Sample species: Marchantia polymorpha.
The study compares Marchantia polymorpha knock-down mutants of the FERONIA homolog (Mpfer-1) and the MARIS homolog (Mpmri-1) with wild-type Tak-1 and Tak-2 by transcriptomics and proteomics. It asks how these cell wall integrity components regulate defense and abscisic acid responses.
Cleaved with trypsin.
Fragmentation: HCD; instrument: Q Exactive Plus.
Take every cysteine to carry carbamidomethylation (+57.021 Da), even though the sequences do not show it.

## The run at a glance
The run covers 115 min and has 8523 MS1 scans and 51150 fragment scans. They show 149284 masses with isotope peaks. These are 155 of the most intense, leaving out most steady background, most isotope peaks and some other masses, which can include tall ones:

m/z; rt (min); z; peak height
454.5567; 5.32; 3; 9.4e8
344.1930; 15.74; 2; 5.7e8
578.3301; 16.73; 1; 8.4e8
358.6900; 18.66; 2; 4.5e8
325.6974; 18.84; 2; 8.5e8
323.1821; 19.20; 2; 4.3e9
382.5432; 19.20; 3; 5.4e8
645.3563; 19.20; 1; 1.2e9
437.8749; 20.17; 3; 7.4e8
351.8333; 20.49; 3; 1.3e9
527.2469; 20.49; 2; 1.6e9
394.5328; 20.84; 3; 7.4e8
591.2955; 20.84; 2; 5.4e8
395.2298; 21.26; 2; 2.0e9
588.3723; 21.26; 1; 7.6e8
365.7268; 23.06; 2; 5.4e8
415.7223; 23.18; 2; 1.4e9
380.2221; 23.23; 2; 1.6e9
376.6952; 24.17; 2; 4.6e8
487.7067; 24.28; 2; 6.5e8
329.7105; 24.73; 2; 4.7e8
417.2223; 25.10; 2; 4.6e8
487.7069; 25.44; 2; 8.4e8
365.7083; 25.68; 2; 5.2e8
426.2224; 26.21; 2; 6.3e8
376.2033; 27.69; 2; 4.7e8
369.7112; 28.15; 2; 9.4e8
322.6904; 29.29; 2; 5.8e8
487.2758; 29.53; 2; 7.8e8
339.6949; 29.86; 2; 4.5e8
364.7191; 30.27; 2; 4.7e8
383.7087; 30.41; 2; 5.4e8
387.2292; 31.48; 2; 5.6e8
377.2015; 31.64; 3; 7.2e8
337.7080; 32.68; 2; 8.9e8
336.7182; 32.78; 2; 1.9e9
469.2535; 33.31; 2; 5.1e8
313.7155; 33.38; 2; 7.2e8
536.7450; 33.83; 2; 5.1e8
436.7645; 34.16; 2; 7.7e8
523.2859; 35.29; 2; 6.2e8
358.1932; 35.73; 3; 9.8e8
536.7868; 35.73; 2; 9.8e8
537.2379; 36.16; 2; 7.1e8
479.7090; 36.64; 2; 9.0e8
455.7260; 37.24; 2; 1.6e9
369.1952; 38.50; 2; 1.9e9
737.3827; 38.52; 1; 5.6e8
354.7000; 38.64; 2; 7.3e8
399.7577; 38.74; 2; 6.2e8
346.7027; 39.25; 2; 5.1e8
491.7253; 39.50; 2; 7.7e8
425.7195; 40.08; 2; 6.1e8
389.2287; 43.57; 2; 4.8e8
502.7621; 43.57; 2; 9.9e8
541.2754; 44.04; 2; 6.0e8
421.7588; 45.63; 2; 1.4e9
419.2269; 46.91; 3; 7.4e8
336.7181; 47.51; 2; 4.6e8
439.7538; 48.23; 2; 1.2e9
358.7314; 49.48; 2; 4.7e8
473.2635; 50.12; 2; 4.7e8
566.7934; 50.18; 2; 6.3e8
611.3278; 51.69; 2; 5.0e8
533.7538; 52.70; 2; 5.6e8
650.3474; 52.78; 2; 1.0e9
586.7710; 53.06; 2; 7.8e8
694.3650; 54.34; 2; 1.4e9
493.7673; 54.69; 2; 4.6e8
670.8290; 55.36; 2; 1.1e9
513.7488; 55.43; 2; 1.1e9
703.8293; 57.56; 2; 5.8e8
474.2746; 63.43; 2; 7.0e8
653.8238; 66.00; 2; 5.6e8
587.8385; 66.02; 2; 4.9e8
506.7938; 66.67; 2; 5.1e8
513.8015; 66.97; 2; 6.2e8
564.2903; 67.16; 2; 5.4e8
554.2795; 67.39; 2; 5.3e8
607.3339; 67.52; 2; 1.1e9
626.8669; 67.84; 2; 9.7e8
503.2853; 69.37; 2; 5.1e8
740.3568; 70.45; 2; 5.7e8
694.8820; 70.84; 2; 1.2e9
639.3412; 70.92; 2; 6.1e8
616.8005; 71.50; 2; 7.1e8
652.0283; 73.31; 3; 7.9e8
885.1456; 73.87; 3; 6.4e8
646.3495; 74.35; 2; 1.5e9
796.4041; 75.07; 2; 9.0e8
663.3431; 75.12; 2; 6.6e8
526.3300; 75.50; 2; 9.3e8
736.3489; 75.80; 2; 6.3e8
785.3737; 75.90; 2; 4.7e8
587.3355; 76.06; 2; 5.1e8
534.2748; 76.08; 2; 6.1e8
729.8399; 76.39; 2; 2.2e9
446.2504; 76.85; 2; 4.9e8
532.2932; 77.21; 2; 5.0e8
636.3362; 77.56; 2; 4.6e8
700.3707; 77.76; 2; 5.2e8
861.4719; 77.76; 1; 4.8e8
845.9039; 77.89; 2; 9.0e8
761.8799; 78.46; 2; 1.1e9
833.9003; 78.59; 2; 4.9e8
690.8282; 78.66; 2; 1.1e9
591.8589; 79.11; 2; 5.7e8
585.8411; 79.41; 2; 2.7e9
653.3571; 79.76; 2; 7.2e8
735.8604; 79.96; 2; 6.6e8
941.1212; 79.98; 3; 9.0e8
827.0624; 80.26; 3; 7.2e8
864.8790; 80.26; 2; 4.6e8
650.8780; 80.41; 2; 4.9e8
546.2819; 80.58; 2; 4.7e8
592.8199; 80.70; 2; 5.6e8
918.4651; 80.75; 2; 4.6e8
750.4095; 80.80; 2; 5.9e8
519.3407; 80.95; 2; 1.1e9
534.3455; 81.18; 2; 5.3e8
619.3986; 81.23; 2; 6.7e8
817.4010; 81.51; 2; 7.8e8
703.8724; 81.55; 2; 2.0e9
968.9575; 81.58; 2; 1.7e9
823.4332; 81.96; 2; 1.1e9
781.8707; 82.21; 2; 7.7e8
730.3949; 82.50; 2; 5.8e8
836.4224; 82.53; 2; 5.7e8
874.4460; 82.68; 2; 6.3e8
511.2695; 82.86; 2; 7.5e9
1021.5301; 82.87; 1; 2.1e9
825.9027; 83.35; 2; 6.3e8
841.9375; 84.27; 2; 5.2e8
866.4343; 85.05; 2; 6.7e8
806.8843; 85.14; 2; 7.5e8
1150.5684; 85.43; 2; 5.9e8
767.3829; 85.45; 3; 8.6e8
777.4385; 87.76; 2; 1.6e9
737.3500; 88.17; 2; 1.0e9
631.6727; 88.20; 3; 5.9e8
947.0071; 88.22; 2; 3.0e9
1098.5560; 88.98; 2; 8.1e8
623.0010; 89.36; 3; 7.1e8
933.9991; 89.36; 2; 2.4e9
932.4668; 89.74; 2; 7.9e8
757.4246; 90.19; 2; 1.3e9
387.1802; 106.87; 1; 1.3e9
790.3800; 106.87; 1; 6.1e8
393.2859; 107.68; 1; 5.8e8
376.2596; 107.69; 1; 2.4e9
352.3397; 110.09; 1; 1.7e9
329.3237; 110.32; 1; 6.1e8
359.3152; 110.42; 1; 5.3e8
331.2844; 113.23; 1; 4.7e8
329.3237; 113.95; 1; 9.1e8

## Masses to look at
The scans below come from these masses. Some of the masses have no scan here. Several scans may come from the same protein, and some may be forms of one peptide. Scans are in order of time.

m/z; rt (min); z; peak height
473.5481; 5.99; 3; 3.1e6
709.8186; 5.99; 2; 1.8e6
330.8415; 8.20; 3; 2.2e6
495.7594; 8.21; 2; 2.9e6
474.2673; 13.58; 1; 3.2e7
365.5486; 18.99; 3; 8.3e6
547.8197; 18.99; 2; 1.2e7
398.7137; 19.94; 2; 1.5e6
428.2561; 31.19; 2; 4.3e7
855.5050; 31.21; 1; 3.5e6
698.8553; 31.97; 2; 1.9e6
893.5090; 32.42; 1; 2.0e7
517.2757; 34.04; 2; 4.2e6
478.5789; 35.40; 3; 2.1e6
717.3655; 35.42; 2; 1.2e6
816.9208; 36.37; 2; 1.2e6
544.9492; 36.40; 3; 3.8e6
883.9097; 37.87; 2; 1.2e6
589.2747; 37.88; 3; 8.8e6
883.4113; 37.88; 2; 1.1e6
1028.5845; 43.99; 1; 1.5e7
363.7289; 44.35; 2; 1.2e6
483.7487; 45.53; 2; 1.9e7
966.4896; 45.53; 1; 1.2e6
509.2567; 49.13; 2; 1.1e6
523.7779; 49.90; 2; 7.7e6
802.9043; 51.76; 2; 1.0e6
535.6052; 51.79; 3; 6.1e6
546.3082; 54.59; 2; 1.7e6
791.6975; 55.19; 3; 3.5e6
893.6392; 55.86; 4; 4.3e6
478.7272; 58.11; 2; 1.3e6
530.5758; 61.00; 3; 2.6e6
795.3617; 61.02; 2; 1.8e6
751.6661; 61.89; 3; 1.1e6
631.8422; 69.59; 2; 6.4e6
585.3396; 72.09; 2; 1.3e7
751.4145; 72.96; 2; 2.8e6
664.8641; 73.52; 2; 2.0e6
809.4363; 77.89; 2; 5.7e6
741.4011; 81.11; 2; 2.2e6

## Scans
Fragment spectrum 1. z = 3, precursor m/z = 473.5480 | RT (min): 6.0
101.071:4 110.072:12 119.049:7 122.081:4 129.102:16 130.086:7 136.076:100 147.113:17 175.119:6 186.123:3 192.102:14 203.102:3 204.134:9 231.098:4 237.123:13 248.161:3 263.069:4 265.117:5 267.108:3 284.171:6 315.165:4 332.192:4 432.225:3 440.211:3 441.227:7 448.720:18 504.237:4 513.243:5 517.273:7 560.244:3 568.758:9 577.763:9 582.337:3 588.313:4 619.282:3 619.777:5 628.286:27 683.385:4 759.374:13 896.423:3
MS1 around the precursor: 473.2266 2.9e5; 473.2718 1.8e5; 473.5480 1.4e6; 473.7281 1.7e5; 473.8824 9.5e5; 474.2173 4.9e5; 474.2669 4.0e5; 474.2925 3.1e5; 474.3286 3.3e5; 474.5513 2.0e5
Rank 1: YTEEHGNAGQQGK
Probability: 0.99
Ion assignments:
* 136.076 = Y immonium
* 628.286 = y12^2
* 448.720 = y9^2
* 147.113 = y1
* 129.102 = y1-H2O
* 759.374 = y8
* 237.123 = a2
* 110.072 = H immonium
* 568.758 = y11-H2O^2
* 204.134 = y2
* 577.763 = y11^2
* 517.273 = y5
* 130.086 = y1-NH3
* 513.243 = y10^2
* 265.117 = b2
* 619.777 = y12-NH3^2
* 101.071 = Q immonium
* 332.192 = y3
* 315.165 = y3-NH3
* 231.098 = internal-TE
* 504.237 = y10-H2O^2
* 588.313 = y6
* 203.102 = internal-TE-CO
* 619.282 = y12-H2O^2
* 186.123 = y2-H2O
* 267.108 = internal-EH
* 440.211 = y9-NH3^2

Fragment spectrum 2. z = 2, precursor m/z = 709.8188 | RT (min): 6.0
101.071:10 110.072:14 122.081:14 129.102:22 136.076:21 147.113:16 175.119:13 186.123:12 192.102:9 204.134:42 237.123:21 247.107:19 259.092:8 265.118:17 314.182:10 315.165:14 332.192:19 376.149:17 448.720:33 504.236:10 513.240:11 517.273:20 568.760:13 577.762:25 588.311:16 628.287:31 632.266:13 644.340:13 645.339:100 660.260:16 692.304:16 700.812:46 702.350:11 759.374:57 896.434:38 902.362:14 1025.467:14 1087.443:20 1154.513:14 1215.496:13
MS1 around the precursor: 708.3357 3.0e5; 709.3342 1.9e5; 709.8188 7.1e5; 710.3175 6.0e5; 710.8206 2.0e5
The same neutral mass as scan 1, at another charge and at about the same time. Recurring here: scan 1's y3, y5, y6, y8, y9^2, y10^2, y11^2 and y12^2.
Rank 1: YTEEHGNAGQQGK
Probability: 0.99
Ion assignments:
* 759.374 = y8
* 700.812 = parent-H2O^2
* 204.134 = y2
* 896.434 = y9
* 448.720 = y9^2
* 628.287 = y12^2
* 577.762 = y11^2
* 129.102 = y1-H2O
* 136.076 = Y immonium
* 237.123 = a2
* 517.273 = y5
* 1087.443 = b10
* 247.107 = b2-H2O
* 332.192 = y3
* 376.149 = b3-H2O
* 265.118 = b2
* 660.260 = b5
* 147.113 = y1
* 588.311 = y6
* 1154.513 = y11
* 315.165 = y3-NH3
* 1025.467 = y10
* 902.362 = b8
* 110.072 = H immonium
* 632.266 = a5
* 568.760 = y11-H2O^2
* 1215.496 = b11
* 186.123 = y2-H2O
* 702.350 = y7
* 513.240 = y10^2
* 314.182 = y3-H2O
* 101.071 = Q immonium
* 504.236 = y10-H2O^2
* 259.092 = internal-EE

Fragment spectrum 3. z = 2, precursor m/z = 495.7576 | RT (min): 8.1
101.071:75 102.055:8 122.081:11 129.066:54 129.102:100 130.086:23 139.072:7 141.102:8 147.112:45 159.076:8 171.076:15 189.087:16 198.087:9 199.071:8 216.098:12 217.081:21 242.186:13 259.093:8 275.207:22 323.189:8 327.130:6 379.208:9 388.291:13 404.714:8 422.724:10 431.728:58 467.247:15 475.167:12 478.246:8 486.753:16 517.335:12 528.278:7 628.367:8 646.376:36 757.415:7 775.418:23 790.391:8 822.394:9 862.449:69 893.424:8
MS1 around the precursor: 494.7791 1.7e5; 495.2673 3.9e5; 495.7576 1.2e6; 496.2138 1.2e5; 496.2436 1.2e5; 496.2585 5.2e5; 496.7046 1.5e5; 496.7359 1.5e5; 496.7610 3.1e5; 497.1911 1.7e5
Rank 1: GASEEELKK
Probability: 0.99
Ion assignments:
* 129.102 = y1-H2O
* 101.071 = a2
* 862.449 = y7
* 431.728 = y7^2
* 129.066 = b2
* 147.112 = y1
* 646.376 = y5
* 775.418 = y6
* 130.086 = y1-NH3
* 275.207 = y2
* 217.081 = internal-SE
* 486.753 = parent-H2O^2
* 189.087 = internal-SE-CO
* 467.247 = y8^2
* 242.186 = internal-LK
* 388.291 = y3
* 475.167 = internal-SEEE
* 216.098 = b3
* 517.335 = y4
* 422.724 = y7-H2O^2
* 379.208 = y6-H2O^2
* 198.087 = b3-H2O
* 159.076 = internal-AS
* 259.093 = internal-EE
* 628.367 = y5-H2O
* 199.071 = internal-SE-H2O
* 102.055 = E immonium
* 757.415 = y6-H2O
* 327.130 = b4-H2O

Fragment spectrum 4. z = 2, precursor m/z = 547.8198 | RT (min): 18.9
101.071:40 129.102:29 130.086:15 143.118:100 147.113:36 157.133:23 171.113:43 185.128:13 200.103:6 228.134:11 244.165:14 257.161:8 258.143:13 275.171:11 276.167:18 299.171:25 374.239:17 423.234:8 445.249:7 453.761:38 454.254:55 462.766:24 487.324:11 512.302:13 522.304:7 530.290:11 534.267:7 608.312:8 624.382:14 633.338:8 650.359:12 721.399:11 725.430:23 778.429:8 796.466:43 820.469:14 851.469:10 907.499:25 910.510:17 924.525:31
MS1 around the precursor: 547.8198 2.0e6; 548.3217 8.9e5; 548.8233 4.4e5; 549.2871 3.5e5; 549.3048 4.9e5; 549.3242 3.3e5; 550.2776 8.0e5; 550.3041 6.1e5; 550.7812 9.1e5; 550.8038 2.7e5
Rank 1: AVQATHIVQK
Probability: 0.99
Ion assignments:
* 143.118 = a2
* 454.254 = y8-NH3^2
* 796.466 = y7
* 171.113 = b2
* 101.071 = Q immonium
* 453.761 = y8-H2O^2
* 147.113 = y1
* 924.525 = y8
* 129.102 = y1-H2O
* 907.499 = y8-NH3
* 299.171 = b3
* 462.766 = y8^2
* 725.430 = y6
* 374.239 = y3
* 130.086 = y1-NH3
* 624.382 = y5
* 820.469 = b8
* 512.302 = y9^2
* 258.143 = y2-NH3
* 228.134 = internal-VQ
* 721.399 = b7
* 275.171 = y2
* 487.324 = y4
* 423.234 = internal-ATHI
* 257.161 = y2-H2O
* 608.312 = b6
* 200.103 = internal-QA

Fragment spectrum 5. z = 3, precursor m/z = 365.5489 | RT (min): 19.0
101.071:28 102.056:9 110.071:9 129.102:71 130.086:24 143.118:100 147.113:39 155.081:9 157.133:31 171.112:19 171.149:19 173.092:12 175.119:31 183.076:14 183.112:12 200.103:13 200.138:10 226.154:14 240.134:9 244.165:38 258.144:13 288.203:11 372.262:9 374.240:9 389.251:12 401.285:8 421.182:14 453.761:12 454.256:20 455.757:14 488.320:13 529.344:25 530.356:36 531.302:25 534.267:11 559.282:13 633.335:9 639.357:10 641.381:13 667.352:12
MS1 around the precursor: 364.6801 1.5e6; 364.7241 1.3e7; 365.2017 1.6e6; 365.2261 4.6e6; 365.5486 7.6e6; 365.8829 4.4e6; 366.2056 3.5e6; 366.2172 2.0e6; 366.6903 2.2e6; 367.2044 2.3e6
Same neutral mass as scan 4, in a different charge state and at about the same time. Shared peaks include scan 4's b2, y1 and y3.
Rank 1: AVQATHIVQK
Probability: 0.90
Ion assignments:
* 143.118 = a2
* 129.102 = y1-H2O
* 147.113 = y1
* 244.165 = y4^2
* 101.071 = Q immonium
* 130.086 = y1-NH3
* 454.256 = y8-NH3^2
* 171.112 = b2
* 258.144 = y2-NH3
* 453.761 = y8-H2O^2
* 110.071 = H immonium
* 374.240 = y3

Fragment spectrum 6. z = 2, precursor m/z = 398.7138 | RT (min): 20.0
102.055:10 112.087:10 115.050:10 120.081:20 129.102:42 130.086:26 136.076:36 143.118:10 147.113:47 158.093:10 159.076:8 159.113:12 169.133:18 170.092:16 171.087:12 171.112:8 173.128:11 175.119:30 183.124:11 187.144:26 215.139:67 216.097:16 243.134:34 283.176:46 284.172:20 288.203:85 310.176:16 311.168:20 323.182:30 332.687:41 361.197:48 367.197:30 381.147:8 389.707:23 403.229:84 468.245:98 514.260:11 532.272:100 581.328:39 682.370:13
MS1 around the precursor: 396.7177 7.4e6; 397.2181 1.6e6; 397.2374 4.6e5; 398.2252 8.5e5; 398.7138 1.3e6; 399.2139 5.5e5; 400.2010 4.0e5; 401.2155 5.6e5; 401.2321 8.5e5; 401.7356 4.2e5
Rank 1: GGTITGYK
Probability: 0.99
Ion assignments:
* 468.245 = y4
* 361.197 = y7-H2O^2
* 147.113 = y1
* 129.102 = y1-H2O
* 332.687 = y6-H2O^2
* 581.328 = y5
* 136.076 = Y immonium
* 367.197 = y3
* 130.086 = y1-NH3
* 389.707 = parent-H2O^2
* 311.168 = b4-H2O
* 310.176 = y2
* 216.097 = b3
* 682.370 = y6
* 115.050 = b2

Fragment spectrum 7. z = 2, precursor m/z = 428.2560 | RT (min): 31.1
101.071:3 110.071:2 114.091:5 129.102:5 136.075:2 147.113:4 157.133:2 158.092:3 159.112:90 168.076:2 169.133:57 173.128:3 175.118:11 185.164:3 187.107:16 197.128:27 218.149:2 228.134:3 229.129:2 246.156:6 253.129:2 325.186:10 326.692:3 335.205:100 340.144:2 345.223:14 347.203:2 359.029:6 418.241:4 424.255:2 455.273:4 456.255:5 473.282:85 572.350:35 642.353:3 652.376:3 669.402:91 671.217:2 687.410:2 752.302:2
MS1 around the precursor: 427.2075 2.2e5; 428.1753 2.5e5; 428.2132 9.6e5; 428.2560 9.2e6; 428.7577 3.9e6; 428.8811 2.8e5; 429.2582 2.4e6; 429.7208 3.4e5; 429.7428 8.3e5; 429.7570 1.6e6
Rank 1: SVPVQVAR
Probability: 0.99
Ion assignments:
* 335.205 = y6^2
* 669.402 = y6
* 159.112 = a2
* 473.282 = y4
* 169.133 = internal-VP-CO
* 572.350 = y5
* 197.128 = internal-VP
* 187.107 = b2
* 345.223 = y3
* 175.118 = y1
* 325.186 = internal-PVQ
* 246.156 = y2
* 456.255 = y4-NH3
* 455.273 = y4-H2O
* 228.134 = internal-VQ
* 326.692 = y6-NH3^2
* 652.376 = y6-NH3
* 158.092 = y1-NH3
* 101.071 = Q immonium
* 424.255 = internal-VPVQ
* 229.129 = y2-NH3

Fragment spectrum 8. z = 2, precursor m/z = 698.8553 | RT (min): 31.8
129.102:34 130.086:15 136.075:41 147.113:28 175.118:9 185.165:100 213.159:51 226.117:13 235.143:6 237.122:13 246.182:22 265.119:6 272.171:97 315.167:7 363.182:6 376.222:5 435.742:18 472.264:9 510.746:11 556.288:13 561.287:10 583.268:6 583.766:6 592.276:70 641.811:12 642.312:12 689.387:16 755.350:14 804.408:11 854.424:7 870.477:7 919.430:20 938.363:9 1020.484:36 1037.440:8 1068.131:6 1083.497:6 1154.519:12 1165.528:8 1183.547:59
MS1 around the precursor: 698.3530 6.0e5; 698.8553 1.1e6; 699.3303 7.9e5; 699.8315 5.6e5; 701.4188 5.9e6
Rank 1: no peptide assigned

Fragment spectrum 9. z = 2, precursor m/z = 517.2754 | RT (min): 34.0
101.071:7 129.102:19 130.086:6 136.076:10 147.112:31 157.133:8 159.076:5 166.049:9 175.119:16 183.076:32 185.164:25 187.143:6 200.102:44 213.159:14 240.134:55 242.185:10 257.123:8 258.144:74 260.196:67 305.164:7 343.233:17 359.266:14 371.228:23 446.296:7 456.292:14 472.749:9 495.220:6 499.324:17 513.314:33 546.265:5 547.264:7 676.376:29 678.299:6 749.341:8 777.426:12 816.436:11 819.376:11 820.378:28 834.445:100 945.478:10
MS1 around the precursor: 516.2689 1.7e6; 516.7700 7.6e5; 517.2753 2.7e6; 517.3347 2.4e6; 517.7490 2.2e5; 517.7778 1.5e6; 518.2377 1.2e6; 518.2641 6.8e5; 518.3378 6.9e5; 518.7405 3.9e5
Rank 1: AQGTYGPAIR
Probability: 0.99
Ion assignments:
* 834.445 = y8
* 200.102 = b2
* 513.314 = y5
* 183.076 = b2-NH3
* 676.376 = y6
* 175.119 = y1
* 456.292 = y4
* 777.426 = y7
* 816.436 = y8-H2O
* 945.478 = y9-NH3
* 136.076 = Y immonium
* 472.749 = y9-H2O^2
* 257.123 = b3
* 101.071 = Q immonium
* 159.076 = internal-GT

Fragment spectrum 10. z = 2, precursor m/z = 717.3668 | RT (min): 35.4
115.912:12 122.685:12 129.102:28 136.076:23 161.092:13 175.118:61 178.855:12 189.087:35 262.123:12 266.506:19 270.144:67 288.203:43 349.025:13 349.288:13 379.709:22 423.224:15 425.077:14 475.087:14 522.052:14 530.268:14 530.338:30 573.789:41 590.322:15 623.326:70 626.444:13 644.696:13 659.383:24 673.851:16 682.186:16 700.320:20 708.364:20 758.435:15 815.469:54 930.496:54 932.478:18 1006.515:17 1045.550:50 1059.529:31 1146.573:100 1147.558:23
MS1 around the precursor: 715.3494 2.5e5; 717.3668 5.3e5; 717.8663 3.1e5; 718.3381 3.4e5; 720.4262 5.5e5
Rank 1: STVSEDGVEGGLKR
Probability: 0.99
Ion assignments:
* 1146.573 = y11
* 623.326 = y12^2
* 270.144 = b3-H2O
* 175.118 = y1
* 815.469 = y8
* 930.496 = y9
* 573.789 = y11^2
* 189.087 = b2
* 1059.529 = y10
* 530.338 = y5
* 659.383 = y6
* 708.364 = parent-H2O^2
* 673.851 = y13^2
* 530.268 = y10^2
* 161.092 = a2

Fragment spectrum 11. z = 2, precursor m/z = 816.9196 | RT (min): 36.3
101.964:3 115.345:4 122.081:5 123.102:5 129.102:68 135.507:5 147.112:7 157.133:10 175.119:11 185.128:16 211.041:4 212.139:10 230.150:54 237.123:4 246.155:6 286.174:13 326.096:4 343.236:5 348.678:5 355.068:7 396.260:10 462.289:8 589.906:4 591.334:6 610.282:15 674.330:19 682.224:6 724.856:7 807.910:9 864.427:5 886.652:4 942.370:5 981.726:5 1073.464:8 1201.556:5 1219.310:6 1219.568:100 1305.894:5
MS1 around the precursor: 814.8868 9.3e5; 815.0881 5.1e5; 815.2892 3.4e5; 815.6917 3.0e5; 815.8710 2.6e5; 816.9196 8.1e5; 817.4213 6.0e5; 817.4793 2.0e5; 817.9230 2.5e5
Rank 1: ALTKPEESADETTIK
Probability: 0.99
Ion assignments:
* 1219.568 = y11
* 129.102 = y1-H2O
* 230.150 = internal-TK
* 674.330 = y12^2
* 185.128 = b2
* 610.282 = y11^2
* 286.174 = b3
* 157.133 = a2
* 212.139 = internal-TK-H2O
* 396.260 = b4-H2O
* 807.910 = parent-H2O^2
* 462.289 = y4
* 147.112 = y1
* 724.856 = y13^2
* 591.334 = y5
* 864.427 = y8
* 1201.556 = y11-H2O
* 343.236 = y3-H2O

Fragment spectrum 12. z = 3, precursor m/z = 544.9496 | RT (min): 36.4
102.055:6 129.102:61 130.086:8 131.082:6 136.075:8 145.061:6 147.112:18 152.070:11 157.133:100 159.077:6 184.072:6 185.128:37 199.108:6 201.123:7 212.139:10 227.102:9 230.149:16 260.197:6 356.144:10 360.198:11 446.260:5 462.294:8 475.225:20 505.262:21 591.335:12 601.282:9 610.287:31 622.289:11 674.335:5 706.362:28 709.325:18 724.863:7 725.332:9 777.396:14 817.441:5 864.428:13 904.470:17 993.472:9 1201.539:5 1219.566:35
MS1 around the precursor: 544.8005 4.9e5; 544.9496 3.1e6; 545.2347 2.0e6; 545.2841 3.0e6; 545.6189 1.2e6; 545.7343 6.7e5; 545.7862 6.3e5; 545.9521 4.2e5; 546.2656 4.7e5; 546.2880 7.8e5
Same neutral mass as scan 11, at another charge and at about the same time. Shared peaks include that scan's y1, y4, y5, y8, y11, y11^2, y12^2 and y13^2.
Rank 1: ALTKPEESADETTIK
Probability: 0.99
Ion assignments:
* 157.133 = a2
* 129.102 = y1-H2O
* 185.128 = b2
* 1219.566 = y11
* 610.287 = y11^2
* 706.362 = y6
* 147.112 = y1
* 230.149 = internal-TK
* 777.396 = y7
* 864.428 = y8
* 591.335 = y5
* 212.139 = internal-TK-H2O
* 356.144 = internal-PEE
* 993.472 = y9
* 227.102 = internal-PE
* 601.282 = y11-H2O^2
* 462.294 = y4
* 130.086 = y1-NH3
* 724.863 = y13^2
* 102.055 = E immonium
* 159.077 = internal-SA
* 199.108 = internal-PE-CO
* 260.197 = y2
* 131.082 = internal-SA-CO
* 674.335 = y12^2

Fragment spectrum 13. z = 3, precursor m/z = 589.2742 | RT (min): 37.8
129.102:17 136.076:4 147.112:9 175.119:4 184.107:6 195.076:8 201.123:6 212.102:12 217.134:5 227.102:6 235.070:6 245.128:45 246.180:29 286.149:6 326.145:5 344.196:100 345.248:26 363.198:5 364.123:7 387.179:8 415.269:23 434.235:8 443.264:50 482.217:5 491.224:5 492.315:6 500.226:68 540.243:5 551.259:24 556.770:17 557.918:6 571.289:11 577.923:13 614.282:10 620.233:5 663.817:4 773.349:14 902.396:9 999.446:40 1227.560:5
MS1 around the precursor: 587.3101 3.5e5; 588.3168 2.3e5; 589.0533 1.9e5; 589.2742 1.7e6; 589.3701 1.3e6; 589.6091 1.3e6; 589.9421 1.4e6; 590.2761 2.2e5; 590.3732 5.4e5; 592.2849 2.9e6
Rank 1: NPGGNVDLPESDHATSR
Probability: 0.99
Ion assignments:
* 500.226 = y9^2
* 245.128 = y2-NH3
* 999.446 = y9
* 551.259 = y16^3
* 556.770 = y10^2
* 773.349 = y7
* 212.102 = b2
* 571.289 = y5
* 614.282 = y11^2
* 902.396 = y8
* 195.076 = b2-NH3
* 387.179 = y7^2
* 434.235 = y4
* 227.102 = internal-PE
* 286.149 = y5^2
* 184.107 = a2
* 540.243 = internal-PGGNVD
* 491.224 = y9-H2O^2
* 363.198 = y3
* 1227.560 = y11
* 326.145 = b4
* 175.119 = y1
* 663.817 = y12^2

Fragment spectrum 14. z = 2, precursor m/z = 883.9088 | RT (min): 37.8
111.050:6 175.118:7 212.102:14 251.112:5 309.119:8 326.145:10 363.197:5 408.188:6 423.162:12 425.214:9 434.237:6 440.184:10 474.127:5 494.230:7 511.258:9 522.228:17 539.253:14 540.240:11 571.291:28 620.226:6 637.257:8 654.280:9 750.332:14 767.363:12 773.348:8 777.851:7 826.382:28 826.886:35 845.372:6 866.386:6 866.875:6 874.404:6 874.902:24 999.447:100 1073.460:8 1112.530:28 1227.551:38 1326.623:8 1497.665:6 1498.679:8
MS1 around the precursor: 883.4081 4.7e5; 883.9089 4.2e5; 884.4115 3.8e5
Rank 1: NPGGNVDLPESDHATSR picked at isotope +1
Probability: 0.99
Ion assignments:
* 999.447 = y9
* 1227.551 = y11
* 826.886 = y16^2 M+1
* 1112.530 = y10
* 571.291 = y5
* 826.382 = y16^2
* 874.902 = parent-NH3^2
* 522.228 = b6-NH3
* 750.332 = b8-NH3
* 212.102 = b2
* 539.253 = b6
* 767.363 = b8
* 423.162 = b5-NH3
* 540.240 = internal-PGGNVD
* 326.145 = b4
* 440.184 = b5
* 425.214 = internal-PGGNV
* 511.258 = a6
* 654.280 = b7
* 309.119 = b4-NH3
* 773.348 = y7
* 637.257 = b7-NH3
* 1498.679 = y14 M+1
* 1326.623 = y12
* 175.118 = y1
* 777.851 = y15^2
* 1497.665 = y14
* 874.404 = parent-H2O^2
* 434.237 = y4
* 251.112 = b3-H2O
* 363.197 = y3

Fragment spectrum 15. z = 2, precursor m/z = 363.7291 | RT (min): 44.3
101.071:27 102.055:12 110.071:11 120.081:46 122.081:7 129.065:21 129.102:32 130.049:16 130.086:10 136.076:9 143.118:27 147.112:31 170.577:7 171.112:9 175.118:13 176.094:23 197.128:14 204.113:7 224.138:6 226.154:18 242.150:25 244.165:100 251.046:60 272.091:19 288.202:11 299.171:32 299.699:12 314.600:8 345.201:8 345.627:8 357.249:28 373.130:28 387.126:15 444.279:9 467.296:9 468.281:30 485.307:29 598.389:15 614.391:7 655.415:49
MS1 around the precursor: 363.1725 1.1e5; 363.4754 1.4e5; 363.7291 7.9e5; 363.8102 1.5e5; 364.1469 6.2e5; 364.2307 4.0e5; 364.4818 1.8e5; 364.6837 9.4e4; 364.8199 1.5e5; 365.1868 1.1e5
Rank 1: AGIQLPK
Probability: 0.99
Ion assignments:
* 244.165 = y2
* 655.415 = y6
* 299.171 = internal-GIQ
* 129.102 = y1-H2O
* 147.112 = y1
* 468.281 = y4-NH3
* 485.307 = y4
* 357.249 = y3
* 143.118 = internal-GI-CO
* 101.071 = a2
* 242.150 = b3
* 129.065 = b2
* 226.154 = y2-H2O
* 598.389 = y5
* 299.699 = y5^2
* 130.086 = y1-NH3
* 171.112 = internal-GI
* 467.296 = y4-H2O
* 224.138 = b3-H2O

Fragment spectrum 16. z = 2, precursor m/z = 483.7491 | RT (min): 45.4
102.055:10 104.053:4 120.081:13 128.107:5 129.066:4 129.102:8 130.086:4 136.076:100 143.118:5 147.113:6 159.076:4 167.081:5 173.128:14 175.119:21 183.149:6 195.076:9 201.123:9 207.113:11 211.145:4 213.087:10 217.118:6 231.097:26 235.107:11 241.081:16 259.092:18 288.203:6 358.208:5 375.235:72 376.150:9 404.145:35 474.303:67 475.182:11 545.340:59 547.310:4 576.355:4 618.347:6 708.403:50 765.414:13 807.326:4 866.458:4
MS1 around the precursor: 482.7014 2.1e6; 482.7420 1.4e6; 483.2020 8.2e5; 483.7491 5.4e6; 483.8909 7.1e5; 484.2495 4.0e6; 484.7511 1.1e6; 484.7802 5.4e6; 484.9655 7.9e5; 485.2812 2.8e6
Rank 1: EEYAVSIR
Probability: 0.99
Ion assignments:
* 136.076 = Y immonium
* 375.235 = y3
* 474.303 = y4
* 545.340 = y5
* 708.403 = y6
* 404.145 = b3-H2O
* 231.097 = a2
* 175.119 = y1
* 259.092 = b2
* 241.081 = b2-H2O
* 173.128 = internal-SI-CO
* 207.113 = internal-YA-CO
* 475.182 = b4-H2O
* 235.107 = internal-YA
* 102.055 = a1
* 201.123 = internal-SI
* 288.203 = y2
* 358.208 = y3-NH3

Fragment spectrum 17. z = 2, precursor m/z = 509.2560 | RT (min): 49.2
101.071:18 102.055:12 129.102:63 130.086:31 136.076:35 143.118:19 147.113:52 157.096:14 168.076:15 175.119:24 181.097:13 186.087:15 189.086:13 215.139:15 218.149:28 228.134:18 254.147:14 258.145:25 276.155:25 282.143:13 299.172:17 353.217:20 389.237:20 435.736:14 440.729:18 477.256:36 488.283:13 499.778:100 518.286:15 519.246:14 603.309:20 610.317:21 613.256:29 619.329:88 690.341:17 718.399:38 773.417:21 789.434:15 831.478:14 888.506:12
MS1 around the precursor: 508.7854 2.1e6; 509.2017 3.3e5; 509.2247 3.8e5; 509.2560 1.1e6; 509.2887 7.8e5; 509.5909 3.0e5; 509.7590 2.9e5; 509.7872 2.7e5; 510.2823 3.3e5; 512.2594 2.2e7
Rank 1: M[+15.9949]PGIDLAER
Probability: 0.90
Ion assignments:
* 477.256 = parent-CH4SO^2
* 175.119 = y1
* 773.417 = y7
* 603.309 = y5
* 435.736 = y8^2
* 181.097 = b2-CH4SO
* 488.283 = y4
* 102.055 = E immonium

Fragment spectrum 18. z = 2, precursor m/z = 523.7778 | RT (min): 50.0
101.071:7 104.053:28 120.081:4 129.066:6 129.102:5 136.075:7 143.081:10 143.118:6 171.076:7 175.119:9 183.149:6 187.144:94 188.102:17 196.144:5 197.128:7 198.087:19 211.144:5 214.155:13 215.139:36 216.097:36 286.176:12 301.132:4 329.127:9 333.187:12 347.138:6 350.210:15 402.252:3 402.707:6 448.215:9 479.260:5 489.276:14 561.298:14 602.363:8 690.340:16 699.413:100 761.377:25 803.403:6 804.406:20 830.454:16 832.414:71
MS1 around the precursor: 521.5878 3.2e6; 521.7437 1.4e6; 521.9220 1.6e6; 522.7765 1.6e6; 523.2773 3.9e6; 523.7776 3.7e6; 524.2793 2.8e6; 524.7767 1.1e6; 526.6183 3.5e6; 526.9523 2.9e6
Rank 1: TLAAELDASR
Probability: 0.99
Ion assignments:
* 187.144 = a2
* 832.414 = y8
* 215.139 = b2
* 761.377 = y7
* 690.340 = y6
* 561.298 = y5
* 333.187 = y3
* 286.176 = b3
* 143.081 = internal-AA
* 448.215 = y4
* 175.119 = y1
* 197.128 = b2-H2O

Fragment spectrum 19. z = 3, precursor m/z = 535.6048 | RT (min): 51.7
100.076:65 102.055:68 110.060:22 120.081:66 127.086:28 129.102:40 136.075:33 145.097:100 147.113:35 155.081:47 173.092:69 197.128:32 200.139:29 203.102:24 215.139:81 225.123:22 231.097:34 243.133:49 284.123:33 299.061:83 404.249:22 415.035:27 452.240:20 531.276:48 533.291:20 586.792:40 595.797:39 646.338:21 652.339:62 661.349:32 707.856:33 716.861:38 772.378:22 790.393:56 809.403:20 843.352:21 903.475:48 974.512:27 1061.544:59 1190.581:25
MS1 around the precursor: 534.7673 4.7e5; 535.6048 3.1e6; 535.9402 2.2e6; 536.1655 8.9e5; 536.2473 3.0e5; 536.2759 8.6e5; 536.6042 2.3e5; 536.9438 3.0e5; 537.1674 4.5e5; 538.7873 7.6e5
Rank 1: ATELESALEQEKEK
Probability: 0.99
Ion assignments:
* 145.097 = a2
* 215.139 = internal-EL-CO
* 173.092 = b2
* 102.055 = E immonium
* 652.339 = y11^2
* 1061.544 = y9
* 790.393 = y6
* 243.133 = internal-EL
* 903.475 = y7
* 531.276 = y9^2
* 155.081 = b2-H2O
* 129.102 = y1-H2O
* 586.792 = y10-H2O^2
* 595.797 = y10^2
* 716.861 = y12^2
* 147.113 = y1
* 231.097 = internal-TE
* 707.856 = y12-H2O^2
* 284.123 = b3-H2O
* 661.349 = y5
* 974.512 = y8
* 1190.581 = y10
* 203.102 = internal-TE-CO
* 225.123 = internal-EL-H2O
* 404.249 = y3
* 772.378 = y6-H2O
* 533.291 = y4
* 452.240 = y7^2

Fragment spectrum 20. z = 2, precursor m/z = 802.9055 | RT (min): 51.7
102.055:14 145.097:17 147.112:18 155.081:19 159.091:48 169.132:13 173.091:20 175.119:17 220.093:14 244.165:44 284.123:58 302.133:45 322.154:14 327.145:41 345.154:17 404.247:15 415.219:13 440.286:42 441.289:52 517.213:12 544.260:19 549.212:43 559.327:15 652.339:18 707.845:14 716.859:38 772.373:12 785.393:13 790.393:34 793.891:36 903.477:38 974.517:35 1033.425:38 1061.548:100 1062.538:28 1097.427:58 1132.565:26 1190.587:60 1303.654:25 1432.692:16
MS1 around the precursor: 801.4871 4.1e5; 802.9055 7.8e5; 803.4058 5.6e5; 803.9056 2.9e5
The same neutral mass as scan 19, in a different charge state and at about the same time. Recurring here: that scan's y3, y6, y7, y8, y9, y10, y11^2 and y12^2.
Rank 1: ATELESALEQEKEK
Probability: 0.99
Ion assignments:
* 1061.548 = y9
* 1190.587 = y10
* 284.123 = b3-H2O
* 302.133 = b3
* 716.859 = y12^2
* 903.477 = y7
* 793.891 = parent-H2O^2
* 974.517 = y8
* 790.393 = y6
* 1303.654 = y11
* 173.091 = b2
* 544.260 = b5
* 155.081 = b2-H2O
* 147.112 = y1
* 652.339 = y11^2
* 145.097 = a2
* 404.247 = y3
* 707.845 = y12-H2O^2
* 102.055 = E immonium
* 415.219 = b4
* 772.373 = y6-H2O

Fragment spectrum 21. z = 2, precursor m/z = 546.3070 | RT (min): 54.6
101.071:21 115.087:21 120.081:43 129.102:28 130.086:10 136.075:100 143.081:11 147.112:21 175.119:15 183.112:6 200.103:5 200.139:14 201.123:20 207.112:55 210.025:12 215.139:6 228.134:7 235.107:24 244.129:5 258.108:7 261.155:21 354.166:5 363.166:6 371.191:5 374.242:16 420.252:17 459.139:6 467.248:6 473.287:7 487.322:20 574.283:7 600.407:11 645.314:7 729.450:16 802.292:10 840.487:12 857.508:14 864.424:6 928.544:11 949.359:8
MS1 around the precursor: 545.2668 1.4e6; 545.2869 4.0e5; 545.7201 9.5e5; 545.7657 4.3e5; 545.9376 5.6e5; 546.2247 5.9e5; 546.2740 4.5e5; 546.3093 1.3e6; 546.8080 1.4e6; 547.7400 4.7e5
Rank 1: YAQEILLNK
Probability: 0.99
Ion assignments:
* 136.075 = Y immonium
* 207.112 = a2
* 129.102 = y1-H2O
* 235.107 = b2
* 147.112 = y1
* 261.155 = y2
* 101.071 = Q immonium
* 487.322 = y4
* 420.252 = y7-H2O^2
* 374.242 = y3
* 729.450 = y6
* 200.139 = internal-LN-CO
* 857.508 = y7
* 840.487 = y7-NH3
* 600.407 = y5
* 928.544 = y8
* 130.086 = y1-NH3
* 258.108 = internal-QE
* 228.134 = internal-LN
* 363.166 = b3
* 371.191 = internal-QEI
* 200.103 = internal-AQ
* 244.129 = y2-NH3

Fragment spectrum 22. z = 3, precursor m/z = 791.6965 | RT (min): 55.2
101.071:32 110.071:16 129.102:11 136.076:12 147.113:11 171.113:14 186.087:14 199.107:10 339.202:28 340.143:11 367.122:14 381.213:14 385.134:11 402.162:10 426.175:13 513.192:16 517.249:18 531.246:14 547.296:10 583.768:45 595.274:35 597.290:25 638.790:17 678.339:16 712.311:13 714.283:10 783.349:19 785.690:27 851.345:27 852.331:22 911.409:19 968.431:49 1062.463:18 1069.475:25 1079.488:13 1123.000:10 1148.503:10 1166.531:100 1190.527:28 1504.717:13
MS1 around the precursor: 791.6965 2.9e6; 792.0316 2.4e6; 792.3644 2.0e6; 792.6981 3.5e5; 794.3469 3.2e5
Rank 1: QGSEQMAHPLQPTGGAADTDSFK
Probability: 0.99
Ion assignments:
* 1166.531 = y12
* 968.431 = y10
* 583.768 = y12^2
* 595.274 = b11-H2O^2
* 101.071 = a1
* 339.202 = internal-PLQ
* 1190.527 = b11-NH3
* 785.690 = parent-H2O^3
* 851.345 = b8-H2O
* 1069.475 = y11
* 597.290 = y5
* 852.331 = b8-NH3
* 911.409 = y9
* 783.349 = y7
* 1062.463 = b10-NH3
* 638.790 = y13-H2O^2
* 513.192 = b5-NH3
* 110.071 = H immonium
* 186.087 = b2
* 381.213 = y3
* 531.246 = b10-H2O^2
* 171.113 = internal-PT-CO
* 1079.488 = b10
* 1504.717 = y15
* 712.311 = y6
* 426.175 = b8-H2O^2
* 129.102 = y1-H2O
* 385.134 = b4-NH3
* 147.113 = y1
* 340.143 = internal-MAH
* 402.162 = b4
* 1123.000 = y22^2
* 714.283 = b7-H2O
* 199.107 = internal-PT

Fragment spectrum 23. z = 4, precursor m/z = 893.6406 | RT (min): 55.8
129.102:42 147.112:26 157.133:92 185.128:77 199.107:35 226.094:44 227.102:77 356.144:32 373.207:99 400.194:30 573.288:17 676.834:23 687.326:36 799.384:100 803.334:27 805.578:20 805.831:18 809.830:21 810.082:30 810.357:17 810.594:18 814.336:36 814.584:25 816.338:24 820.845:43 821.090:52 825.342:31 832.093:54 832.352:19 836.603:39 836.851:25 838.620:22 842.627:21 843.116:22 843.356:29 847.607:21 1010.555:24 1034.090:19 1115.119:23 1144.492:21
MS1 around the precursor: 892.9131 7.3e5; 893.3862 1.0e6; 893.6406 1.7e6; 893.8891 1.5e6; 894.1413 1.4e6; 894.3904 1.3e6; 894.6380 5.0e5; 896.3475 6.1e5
Rank 1: no confident match

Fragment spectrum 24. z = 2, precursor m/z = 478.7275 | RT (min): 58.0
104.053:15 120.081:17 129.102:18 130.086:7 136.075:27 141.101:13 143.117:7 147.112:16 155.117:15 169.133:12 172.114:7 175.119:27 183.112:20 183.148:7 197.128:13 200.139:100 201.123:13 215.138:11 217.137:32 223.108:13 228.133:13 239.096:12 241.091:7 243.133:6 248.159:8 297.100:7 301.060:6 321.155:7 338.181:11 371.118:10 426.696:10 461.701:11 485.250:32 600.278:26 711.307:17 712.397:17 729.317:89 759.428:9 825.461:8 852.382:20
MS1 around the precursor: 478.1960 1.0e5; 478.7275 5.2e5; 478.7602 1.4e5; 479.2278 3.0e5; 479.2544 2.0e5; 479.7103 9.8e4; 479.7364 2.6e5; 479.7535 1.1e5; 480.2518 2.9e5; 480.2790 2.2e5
Rank 1: NIEDFYR
Probability: 0.99
Ion assignments:
* 200.139 = a2
* 729.317 = y5
* 485.250 = y3
* 175.119 = y1
* 136.075 = Y immonium
* 600.278 = y4
* 711.307 = y5-H2O
* 120.081 = F immonium
* 228.133 = b2
* 215.138 = internal-IE-CO
* 338.181 = y2
* 321.155 = y2-NH3
* 243.133 = internal-IE

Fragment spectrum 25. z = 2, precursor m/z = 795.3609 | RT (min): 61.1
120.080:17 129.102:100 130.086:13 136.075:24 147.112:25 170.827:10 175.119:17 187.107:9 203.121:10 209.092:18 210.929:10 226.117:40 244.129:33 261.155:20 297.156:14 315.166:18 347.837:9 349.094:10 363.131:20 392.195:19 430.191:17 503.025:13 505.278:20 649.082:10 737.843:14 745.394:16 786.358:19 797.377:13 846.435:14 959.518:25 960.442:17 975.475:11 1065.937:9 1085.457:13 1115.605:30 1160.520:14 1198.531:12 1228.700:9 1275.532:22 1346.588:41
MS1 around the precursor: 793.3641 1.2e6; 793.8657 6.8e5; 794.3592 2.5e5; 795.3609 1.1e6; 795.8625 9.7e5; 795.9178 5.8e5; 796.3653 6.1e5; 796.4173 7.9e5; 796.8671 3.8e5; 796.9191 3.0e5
Rank 1: DKADAEYYEIMNK
Probability: 0.99
Ion assignments:
* 129.102 = y1-H2O
* 1346.588 = y11
* 226.117 = b2-H2O
* 244.129 = b2
* 147.112 = y1
* 136.075 = Y immonium
* 1275.532 = y10
* 261.155 = y2
* 505.278 = y4
* 392.195 = y3
* 786.358 = parent-H2O^2
* 315.166 = b3
* 430.191 = b4
* 960.442 = y7
* 1160.520 = y9
* 297.156 = b3-H2O
* 737.843 = y12^2
* 130.086 = y1-NH3
* 1085.457 = b9
* 797.377 = y6
* 1198.531 = b10
Another precursor seems to contribute: M[+15.9949]SQIGVLTGSQGQIR [z=2] - y1 175.119, b3 363.131, y7 745.394, b8 846.435, y9 959.518, y11 1115.605, y12 1228.700

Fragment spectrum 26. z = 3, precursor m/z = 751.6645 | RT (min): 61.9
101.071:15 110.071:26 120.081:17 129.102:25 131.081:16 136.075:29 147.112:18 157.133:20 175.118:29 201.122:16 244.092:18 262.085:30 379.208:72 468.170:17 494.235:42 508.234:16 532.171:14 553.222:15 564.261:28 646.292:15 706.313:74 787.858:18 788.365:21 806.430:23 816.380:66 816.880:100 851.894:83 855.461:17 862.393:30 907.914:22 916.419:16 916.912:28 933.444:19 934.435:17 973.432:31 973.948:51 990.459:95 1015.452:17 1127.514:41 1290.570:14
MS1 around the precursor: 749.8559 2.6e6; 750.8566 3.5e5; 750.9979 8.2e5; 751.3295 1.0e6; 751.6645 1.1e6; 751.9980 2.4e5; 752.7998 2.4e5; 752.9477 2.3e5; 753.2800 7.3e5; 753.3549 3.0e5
Rank 1: GTM[+15.9949]NEAGGNLYHGAGVPDDGFR picked at isotope +2
Probability: 0.75
Runners-up: GTM[+15.9949]N[+0.9840]EAGGNLYHGAGVPDDGFR picked at isotope +1 (prob. 0.20)
Ion assignments, taking the likeliest candidate:
* 816.880 = y16^2 M+1
* 990.459 = y10
* 851.894 = y17^2
* 706.313 = y6
* 379.208 = y3
* 816.380 = y16^2
* 494.235 = y4
* 1127.514 = y11
* 973.432 = y19^2
* 862.393 = y8
* 262.085 = internal-M[+15.9949]N
* 136.075 = Y immonium
* 175.118 = y1
* 564.261 = y11^2
* 110.071 = H immonium
* 907.914 = y18-NH3^2
* 788.365 = y7-NH3
* 933.444 = y9
* 787.858 = y15^2
* 244.092 = internal-NE
* 120.081 = F immonium
* 916.419 = y18^2
* 131.081 = a2
* 532.171 = b5-NH3
* 1290.570 = y12

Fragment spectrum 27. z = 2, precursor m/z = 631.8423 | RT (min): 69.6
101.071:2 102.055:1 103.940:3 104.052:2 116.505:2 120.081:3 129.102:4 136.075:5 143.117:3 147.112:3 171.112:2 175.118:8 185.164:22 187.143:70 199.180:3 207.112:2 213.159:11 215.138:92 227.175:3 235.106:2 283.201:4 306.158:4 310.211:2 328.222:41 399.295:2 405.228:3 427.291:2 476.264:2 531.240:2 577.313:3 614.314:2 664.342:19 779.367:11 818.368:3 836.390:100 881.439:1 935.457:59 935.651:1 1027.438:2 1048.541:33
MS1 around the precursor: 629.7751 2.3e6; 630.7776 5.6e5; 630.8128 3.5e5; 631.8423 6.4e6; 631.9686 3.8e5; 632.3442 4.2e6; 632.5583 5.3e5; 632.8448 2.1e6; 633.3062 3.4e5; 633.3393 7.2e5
Rank 1: TLLVGDSTAVMR
Probability: 0.99
Ion assignments:
* 836.390 = y8
* 215.138 = b2
* 187.143 = a2
* 935.457 = y9
* 328.222 = b3
* 1048.541 = y10
* 185.164 = internal-LV-CO
* 664.342 = y6
* 213.159 = internal-LV
* 779.367 = y7
* 175.118 = y1
* 306.158 = y2
* 577.313 = y5
* 199.180 = internal-LL-CO
* 405.228 = y3
* 143.117 = internal-AV-CO
* 227.175 = internal-LL
* 427.291 = b4
* 476.264 = y4
* 399.295 = a4
* 310.211 = b3-H2O
* 171.112 = internal-AV
* 104.052 = M immonium

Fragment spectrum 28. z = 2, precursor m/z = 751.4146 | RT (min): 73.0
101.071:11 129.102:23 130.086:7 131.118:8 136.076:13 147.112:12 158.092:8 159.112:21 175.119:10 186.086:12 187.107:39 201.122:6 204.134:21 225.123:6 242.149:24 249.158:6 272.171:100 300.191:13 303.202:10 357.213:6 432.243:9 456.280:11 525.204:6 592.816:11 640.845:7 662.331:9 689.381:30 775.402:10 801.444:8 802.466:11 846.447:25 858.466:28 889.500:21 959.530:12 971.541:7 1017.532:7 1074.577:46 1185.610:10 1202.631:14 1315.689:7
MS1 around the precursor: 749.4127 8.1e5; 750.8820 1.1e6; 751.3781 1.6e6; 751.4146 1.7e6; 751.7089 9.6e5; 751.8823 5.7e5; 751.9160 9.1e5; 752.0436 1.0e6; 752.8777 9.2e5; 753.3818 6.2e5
Rank 1: SVLQGQSIGSLEVGK
Probability: 0.99
Ion assignments:
* 1074.577 = y11
* 187.107 = b2
* 689.381 = y7
* 242.149 = internal-LQ
* 129.102 = y1-H2O
* 204.134 = y2
* 889.500 = y9
* 159.112 = a2
* 1202.631 = y12
* 300.191 = b3
* 186.086 = internal-QG
* 147.112 = y1
* 802.466 = y8
* 592.816 = y12-H2O^2
* 101.071 = Q immonium
* 303.202 = y3
* 1185.610 = y12-NH3
* 432.243 = y4
* 158.092 = internal-QG-CO
* 130.086 = y1-NH3
* 201.122 = internal-SI
Another precursor seems to contribute: VEKVPDSTYDM[+15.9949]IGGLDQQIK [z=3] - b3 357.213, b4 456.280, y7 801.444, y8 858.466

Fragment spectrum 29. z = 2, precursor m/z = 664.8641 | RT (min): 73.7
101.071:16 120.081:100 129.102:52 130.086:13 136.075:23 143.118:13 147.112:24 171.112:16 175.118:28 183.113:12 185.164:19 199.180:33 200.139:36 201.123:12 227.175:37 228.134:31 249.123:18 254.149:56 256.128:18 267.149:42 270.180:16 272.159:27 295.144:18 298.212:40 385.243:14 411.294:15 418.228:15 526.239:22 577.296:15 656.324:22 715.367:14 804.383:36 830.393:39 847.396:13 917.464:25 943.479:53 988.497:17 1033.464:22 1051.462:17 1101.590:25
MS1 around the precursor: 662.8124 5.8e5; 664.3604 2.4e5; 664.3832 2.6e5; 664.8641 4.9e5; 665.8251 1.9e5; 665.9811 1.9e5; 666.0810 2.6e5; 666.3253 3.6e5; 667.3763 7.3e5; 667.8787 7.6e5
Rank 1: NLINNSLDLANK
Probability: 0.70
Ion assignments:
* 129.102 = y1-H2O
* 200.139 = a2
* 228.134 = b2
* 1101.590 = y10
* 147.112 = y1
* 656.324 = b6
* 988.497 = y9
* 130.086 = y1-NH3

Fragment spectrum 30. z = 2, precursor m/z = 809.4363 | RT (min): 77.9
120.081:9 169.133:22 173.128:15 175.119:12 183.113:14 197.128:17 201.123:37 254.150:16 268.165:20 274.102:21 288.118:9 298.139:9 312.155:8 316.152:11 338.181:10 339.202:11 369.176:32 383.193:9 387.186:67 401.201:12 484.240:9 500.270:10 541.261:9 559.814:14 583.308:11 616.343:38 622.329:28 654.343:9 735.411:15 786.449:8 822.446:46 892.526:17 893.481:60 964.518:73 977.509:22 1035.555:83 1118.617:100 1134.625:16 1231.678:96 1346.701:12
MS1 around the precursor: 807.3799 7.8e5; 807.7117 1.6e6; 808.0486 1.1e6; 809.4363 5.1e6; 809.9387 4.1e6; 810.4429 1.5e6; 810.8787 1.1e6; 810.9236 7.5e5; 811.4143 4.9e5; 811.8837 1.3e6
Rank 1: ISADPVAAASLGQVYR
Probability: 0.99
Ion assignments:
* 1231.678 = y12
* 1035.555 = y10
* 964.518 = y9
* 387.186 = b4
* 893.481 = y8
* 822.446 = y7
* 616.343 = y12^2
* 201.123 = b2
* 369.176 = b4-H2O
* 622.329 = y5
* 169.133 = internal-PV-CO
* 274.102 = internal-SAD
* 268.165 = internal-PVA
* 197.128 = internal-PV
* 254.150 = b3-H2O
* 1134.625 = y11
* 173.128 = a2
* 735.411 = y6
* 183.113 = b2-H2O
* 175.119 = y1
* 1346.701 = y13
* 583.308 = b6
* 339.202 = internal-PVAA
* 338.181 = y2
* 654.343 = b7
* 484.240 = b5
* 383.193 = internal-ADPV
* 312.155 = internal-DPV

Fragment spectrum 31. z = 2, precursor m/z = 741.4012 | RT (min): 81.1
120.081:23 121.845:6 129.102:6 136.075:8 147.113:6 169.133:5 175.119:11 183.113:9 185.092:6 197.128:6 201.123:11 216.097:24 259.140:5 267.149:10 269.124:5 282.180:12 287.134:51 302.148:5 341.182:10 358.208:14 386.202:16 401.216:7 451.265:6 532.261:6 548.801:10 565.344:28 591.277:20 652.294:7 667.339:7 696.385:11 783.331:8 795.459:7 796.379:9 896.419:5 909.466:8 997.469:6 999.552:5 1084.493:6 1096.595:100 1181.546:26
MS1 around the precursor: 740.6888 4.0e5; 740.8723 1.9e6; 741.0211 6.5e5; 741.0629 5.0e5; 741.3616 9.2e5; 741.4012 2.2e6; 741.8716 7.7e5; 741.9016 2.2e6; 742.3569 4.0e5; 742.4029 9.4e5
Rank 1: SGAAVPGFVMPPPVR
Probability: 0.99
Ion assignments:
* 1096.595 = y10
* 287.134 = b4
* 565.344 = y5
* 216.097 = b3
* 120.081 = F immonium
* 386.202 = b5
* 358.208 = a5
* 696.385 = y6
* 175.119 = y1
* 548.801 = y10^2
* 401.216 = internal-VPGF
* 795.459 = y7
* 197.128 = internal-VP
* 532.261 = internal-PGFVM
* 451.265 = y4-NH3
* 169.133 = internal-VP-CO
* 259.140 = a4
* 302.148 = internal-PGF
* 269.124 = b4-H2O
Another precursor seems to contribute: ISVPSTLMFDNEK [z=2] - y1 147.113, b2 201.123, y5 652.294, y6 783.331, y7 896.419, y8 997.469, y9 1084.493, y10 1181.546

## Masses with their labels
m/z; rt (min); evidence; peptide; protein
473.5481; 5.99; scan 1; YTEEHGNAGQQGK; 1-phosphatidylinositol-3-phosphate 5-kinase (A0A176VZV8)
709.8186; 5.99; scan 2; YTEEHGNAGQQGK; 1-phosphatidylinositol-3-phosphate 5-kinase (A0A176VZV8)
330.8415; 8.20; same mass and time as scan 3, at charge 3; GASEEELKK; 1-phosphatidylinositol-3-phosphate 5-kinase (A0A176VZV8)
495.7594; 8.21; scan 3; GASEEELKK; 1-phosphatidylinositol-3-phosphate 5-kinase (A0A176VZV8)
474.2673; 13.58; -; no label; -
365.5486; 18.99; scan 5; AVQATHIVQK; Uncharacterized protein (A0AAF6BDD1)
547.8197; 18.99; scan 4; AVQATHIVQK; Uncharacterized protein (A0AAF6BDD1)
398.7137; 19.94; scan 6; GGTITGYK; Uncharacterized protein (A0AAF6BDD1)
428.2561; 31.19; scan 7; SVPVQVAR; Rhodanese domain-containing protein (A0AAF6BB66)
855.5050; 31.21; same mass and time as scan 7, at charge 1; SVPVQVAR; Rhodanese domain-containing protein (A0AAF6BB66)
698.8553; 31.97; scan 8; no label; -
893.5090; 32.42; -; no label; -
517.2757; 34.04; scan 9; AQGTYGPAIR; Amine oxidase domain-containing protein (A0A176WD60)
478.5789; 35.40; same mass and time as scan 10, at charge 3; STVSEDGVEGGLKR; 1-phosphatidylinositol-3-phosphate 5-kinase (A0A176VZV8)
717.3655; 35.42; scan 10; STVSEDGVEGGLKR; 1-phosphatidylinositol-3-phosphate 5-kinase (A0A176VZV8)
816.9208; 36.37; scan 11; ALTKPEESADETTIK; 1-phosphatidylinositol-3-phosphate 5-kinase (A0A176VZV8)
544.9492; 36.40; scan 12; ALTKPEESADETTIK; 1-phosphatidylinositol-3-phosphate 5-kinase (A0A176VZV8)
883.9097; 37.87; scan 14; NPGGNVDLPESDHATSR picked at isotope +1; 1-phosphatidylinositol-3-phosphate 5-kinase (A0A176VZV8)
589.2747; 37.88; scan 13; NPGGNVDLPESDHATSR; 1-phosphatidylinositol-3-phosphate 5-kinase (A0A176VZV8)
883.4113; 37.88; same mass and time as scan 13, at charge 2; NPGGNVDLPESDHATSR; 1-phosphatidylinositol-3-phosphate 5-kinase (A0A176VZV8)
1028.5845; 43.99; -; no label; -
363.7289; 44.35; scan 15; AGIQLPK; Amidohydrolase-related domain-containing protein (A0A176WK14)
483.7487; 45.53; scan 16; EEYAVSIR; Rhodanese domain-containing protein (A0AAF6BB66)
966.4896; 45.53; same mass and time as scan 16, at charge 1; EEYAVSIR; Rhodanese domain-containing protein (A0AAF6BB66)
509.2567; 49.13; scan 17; M[+15.9949]PGIDLAER; 1-phosphatidylinositol-3-phosphate 5-kinase (A0A176VZV8)
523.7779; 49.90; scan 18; TLAAELDASR; Uncharacterized protein (A0A176WQV7)
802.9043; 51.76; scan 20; ATELESALEQEKEK; Uncharacterized protein (A0A176WQV7)
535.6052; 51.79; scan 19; ATELESALEQEKEK; Uncharacterized protein (A0A176WQV7)
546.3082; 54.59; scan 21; YAQEILLNK; 1-phosphatidylinositol-3-phosphate 5-kinase (A0A176VZV8)
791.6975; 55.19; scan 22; QGSEQMAHPLQPTGGAADTDSFK; 1-phosphatidylinositol-3-phosphate 5-kinase (A0A176VZV8)
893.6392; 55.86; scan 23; no label; -
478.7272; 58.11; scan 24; NIEDFYR; Protein kinase domain-containing protein (A0A176VYG1)
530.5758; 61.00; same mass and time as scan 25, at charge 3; DKADAEYYEIMNK; 1-phosphatidylinositol-3-phosphate 5-kinase (A0A176VZV8)
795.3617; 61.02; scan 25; DKADAEYYEIMNK; 1-phosphatidylinositol-3-phosphate 5-kinase (A0A176VZV8)
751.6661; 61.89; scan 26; GTM[+15.9949]NEAGGNLYHGAGVPDDGFR picked at isotope +2 (uncertain); 1-phosphatidylinositol-3-phosphate 5-kinase (A0A176VZV8)
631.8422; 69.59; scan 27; TLLVGDSTAVMR; 1-phosphatidylinositol-3-phosphate 5-kinase (A0A176VZV8)
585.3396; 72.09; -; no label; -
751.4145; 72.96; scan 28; SVLQGQSIGSLEVGK; Amidohydrolase-related domain-containing protein (A0A176WK14)
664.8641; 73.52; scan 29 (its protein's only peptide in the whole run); NLINNSLDLANK (uncertain); ycf2, if the peptide is right (rests on one peptide)
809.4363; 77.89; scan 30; ISADPVAAASLGQVYR; Protein kinase domain-containing protein (A0A176VYG1)
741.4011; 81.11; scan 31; SGAAVPGFVMPPPVR; 1-phosphatidylinositol-3-phosphate 5-kinase (A0A176VZV8)

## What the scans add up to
- Scans 1, 2, 3, 10, 11, 12, 13, 14, 17, 21, 22, 25, 26, 27 and 31: 12 peptides of 1-phosphatidylinositol-3-phosphate 5-kinase (AXG93_4324s1170, A0A176VZV8). These scans cover residues 238-251, 511-519, 566-578, 600-608, 660-674, 816-832, 838-859, 1089-1101, 1312-1323, 1355-1363, 1474-1488 and 1577-1599 of its 1945 residues.
- Scans 4, 5 and 6: 2 peptides of Uncharacterized protein (Mp_5g00220, A0AAF6BDD1). These scans cover residues 12-21 and 114-121 of its 122 residues.
- Scans 7 and 16: 2 peptides of Rhodanese domain-containing protein (Mp_4g18210, A0AAF6BB66). These scans cover residues 84-99 of its 205 residues.
- Scans 15 and 28: 2 peptides of Amidohydrolase-related domain-containing protein (AXG93_3105s1110, A0A176WK14). These scans cover residues 292-306 and 378-384 of its 390 residues.
- Scans 18, 19 and 20: 2 peptides of Uncharacterized protein (AXG93_2189s1310, A0A176WQV7). These scans cover residues 216-229 and 387-396 of its 542 residues.
- Scans 24 and 30: 2 peptides of Protein kinase domain-containing protein (AXG93_2145s1330, A0A176VYG1). These scans cover residues 234-249 and 321-327 of its 716 residues.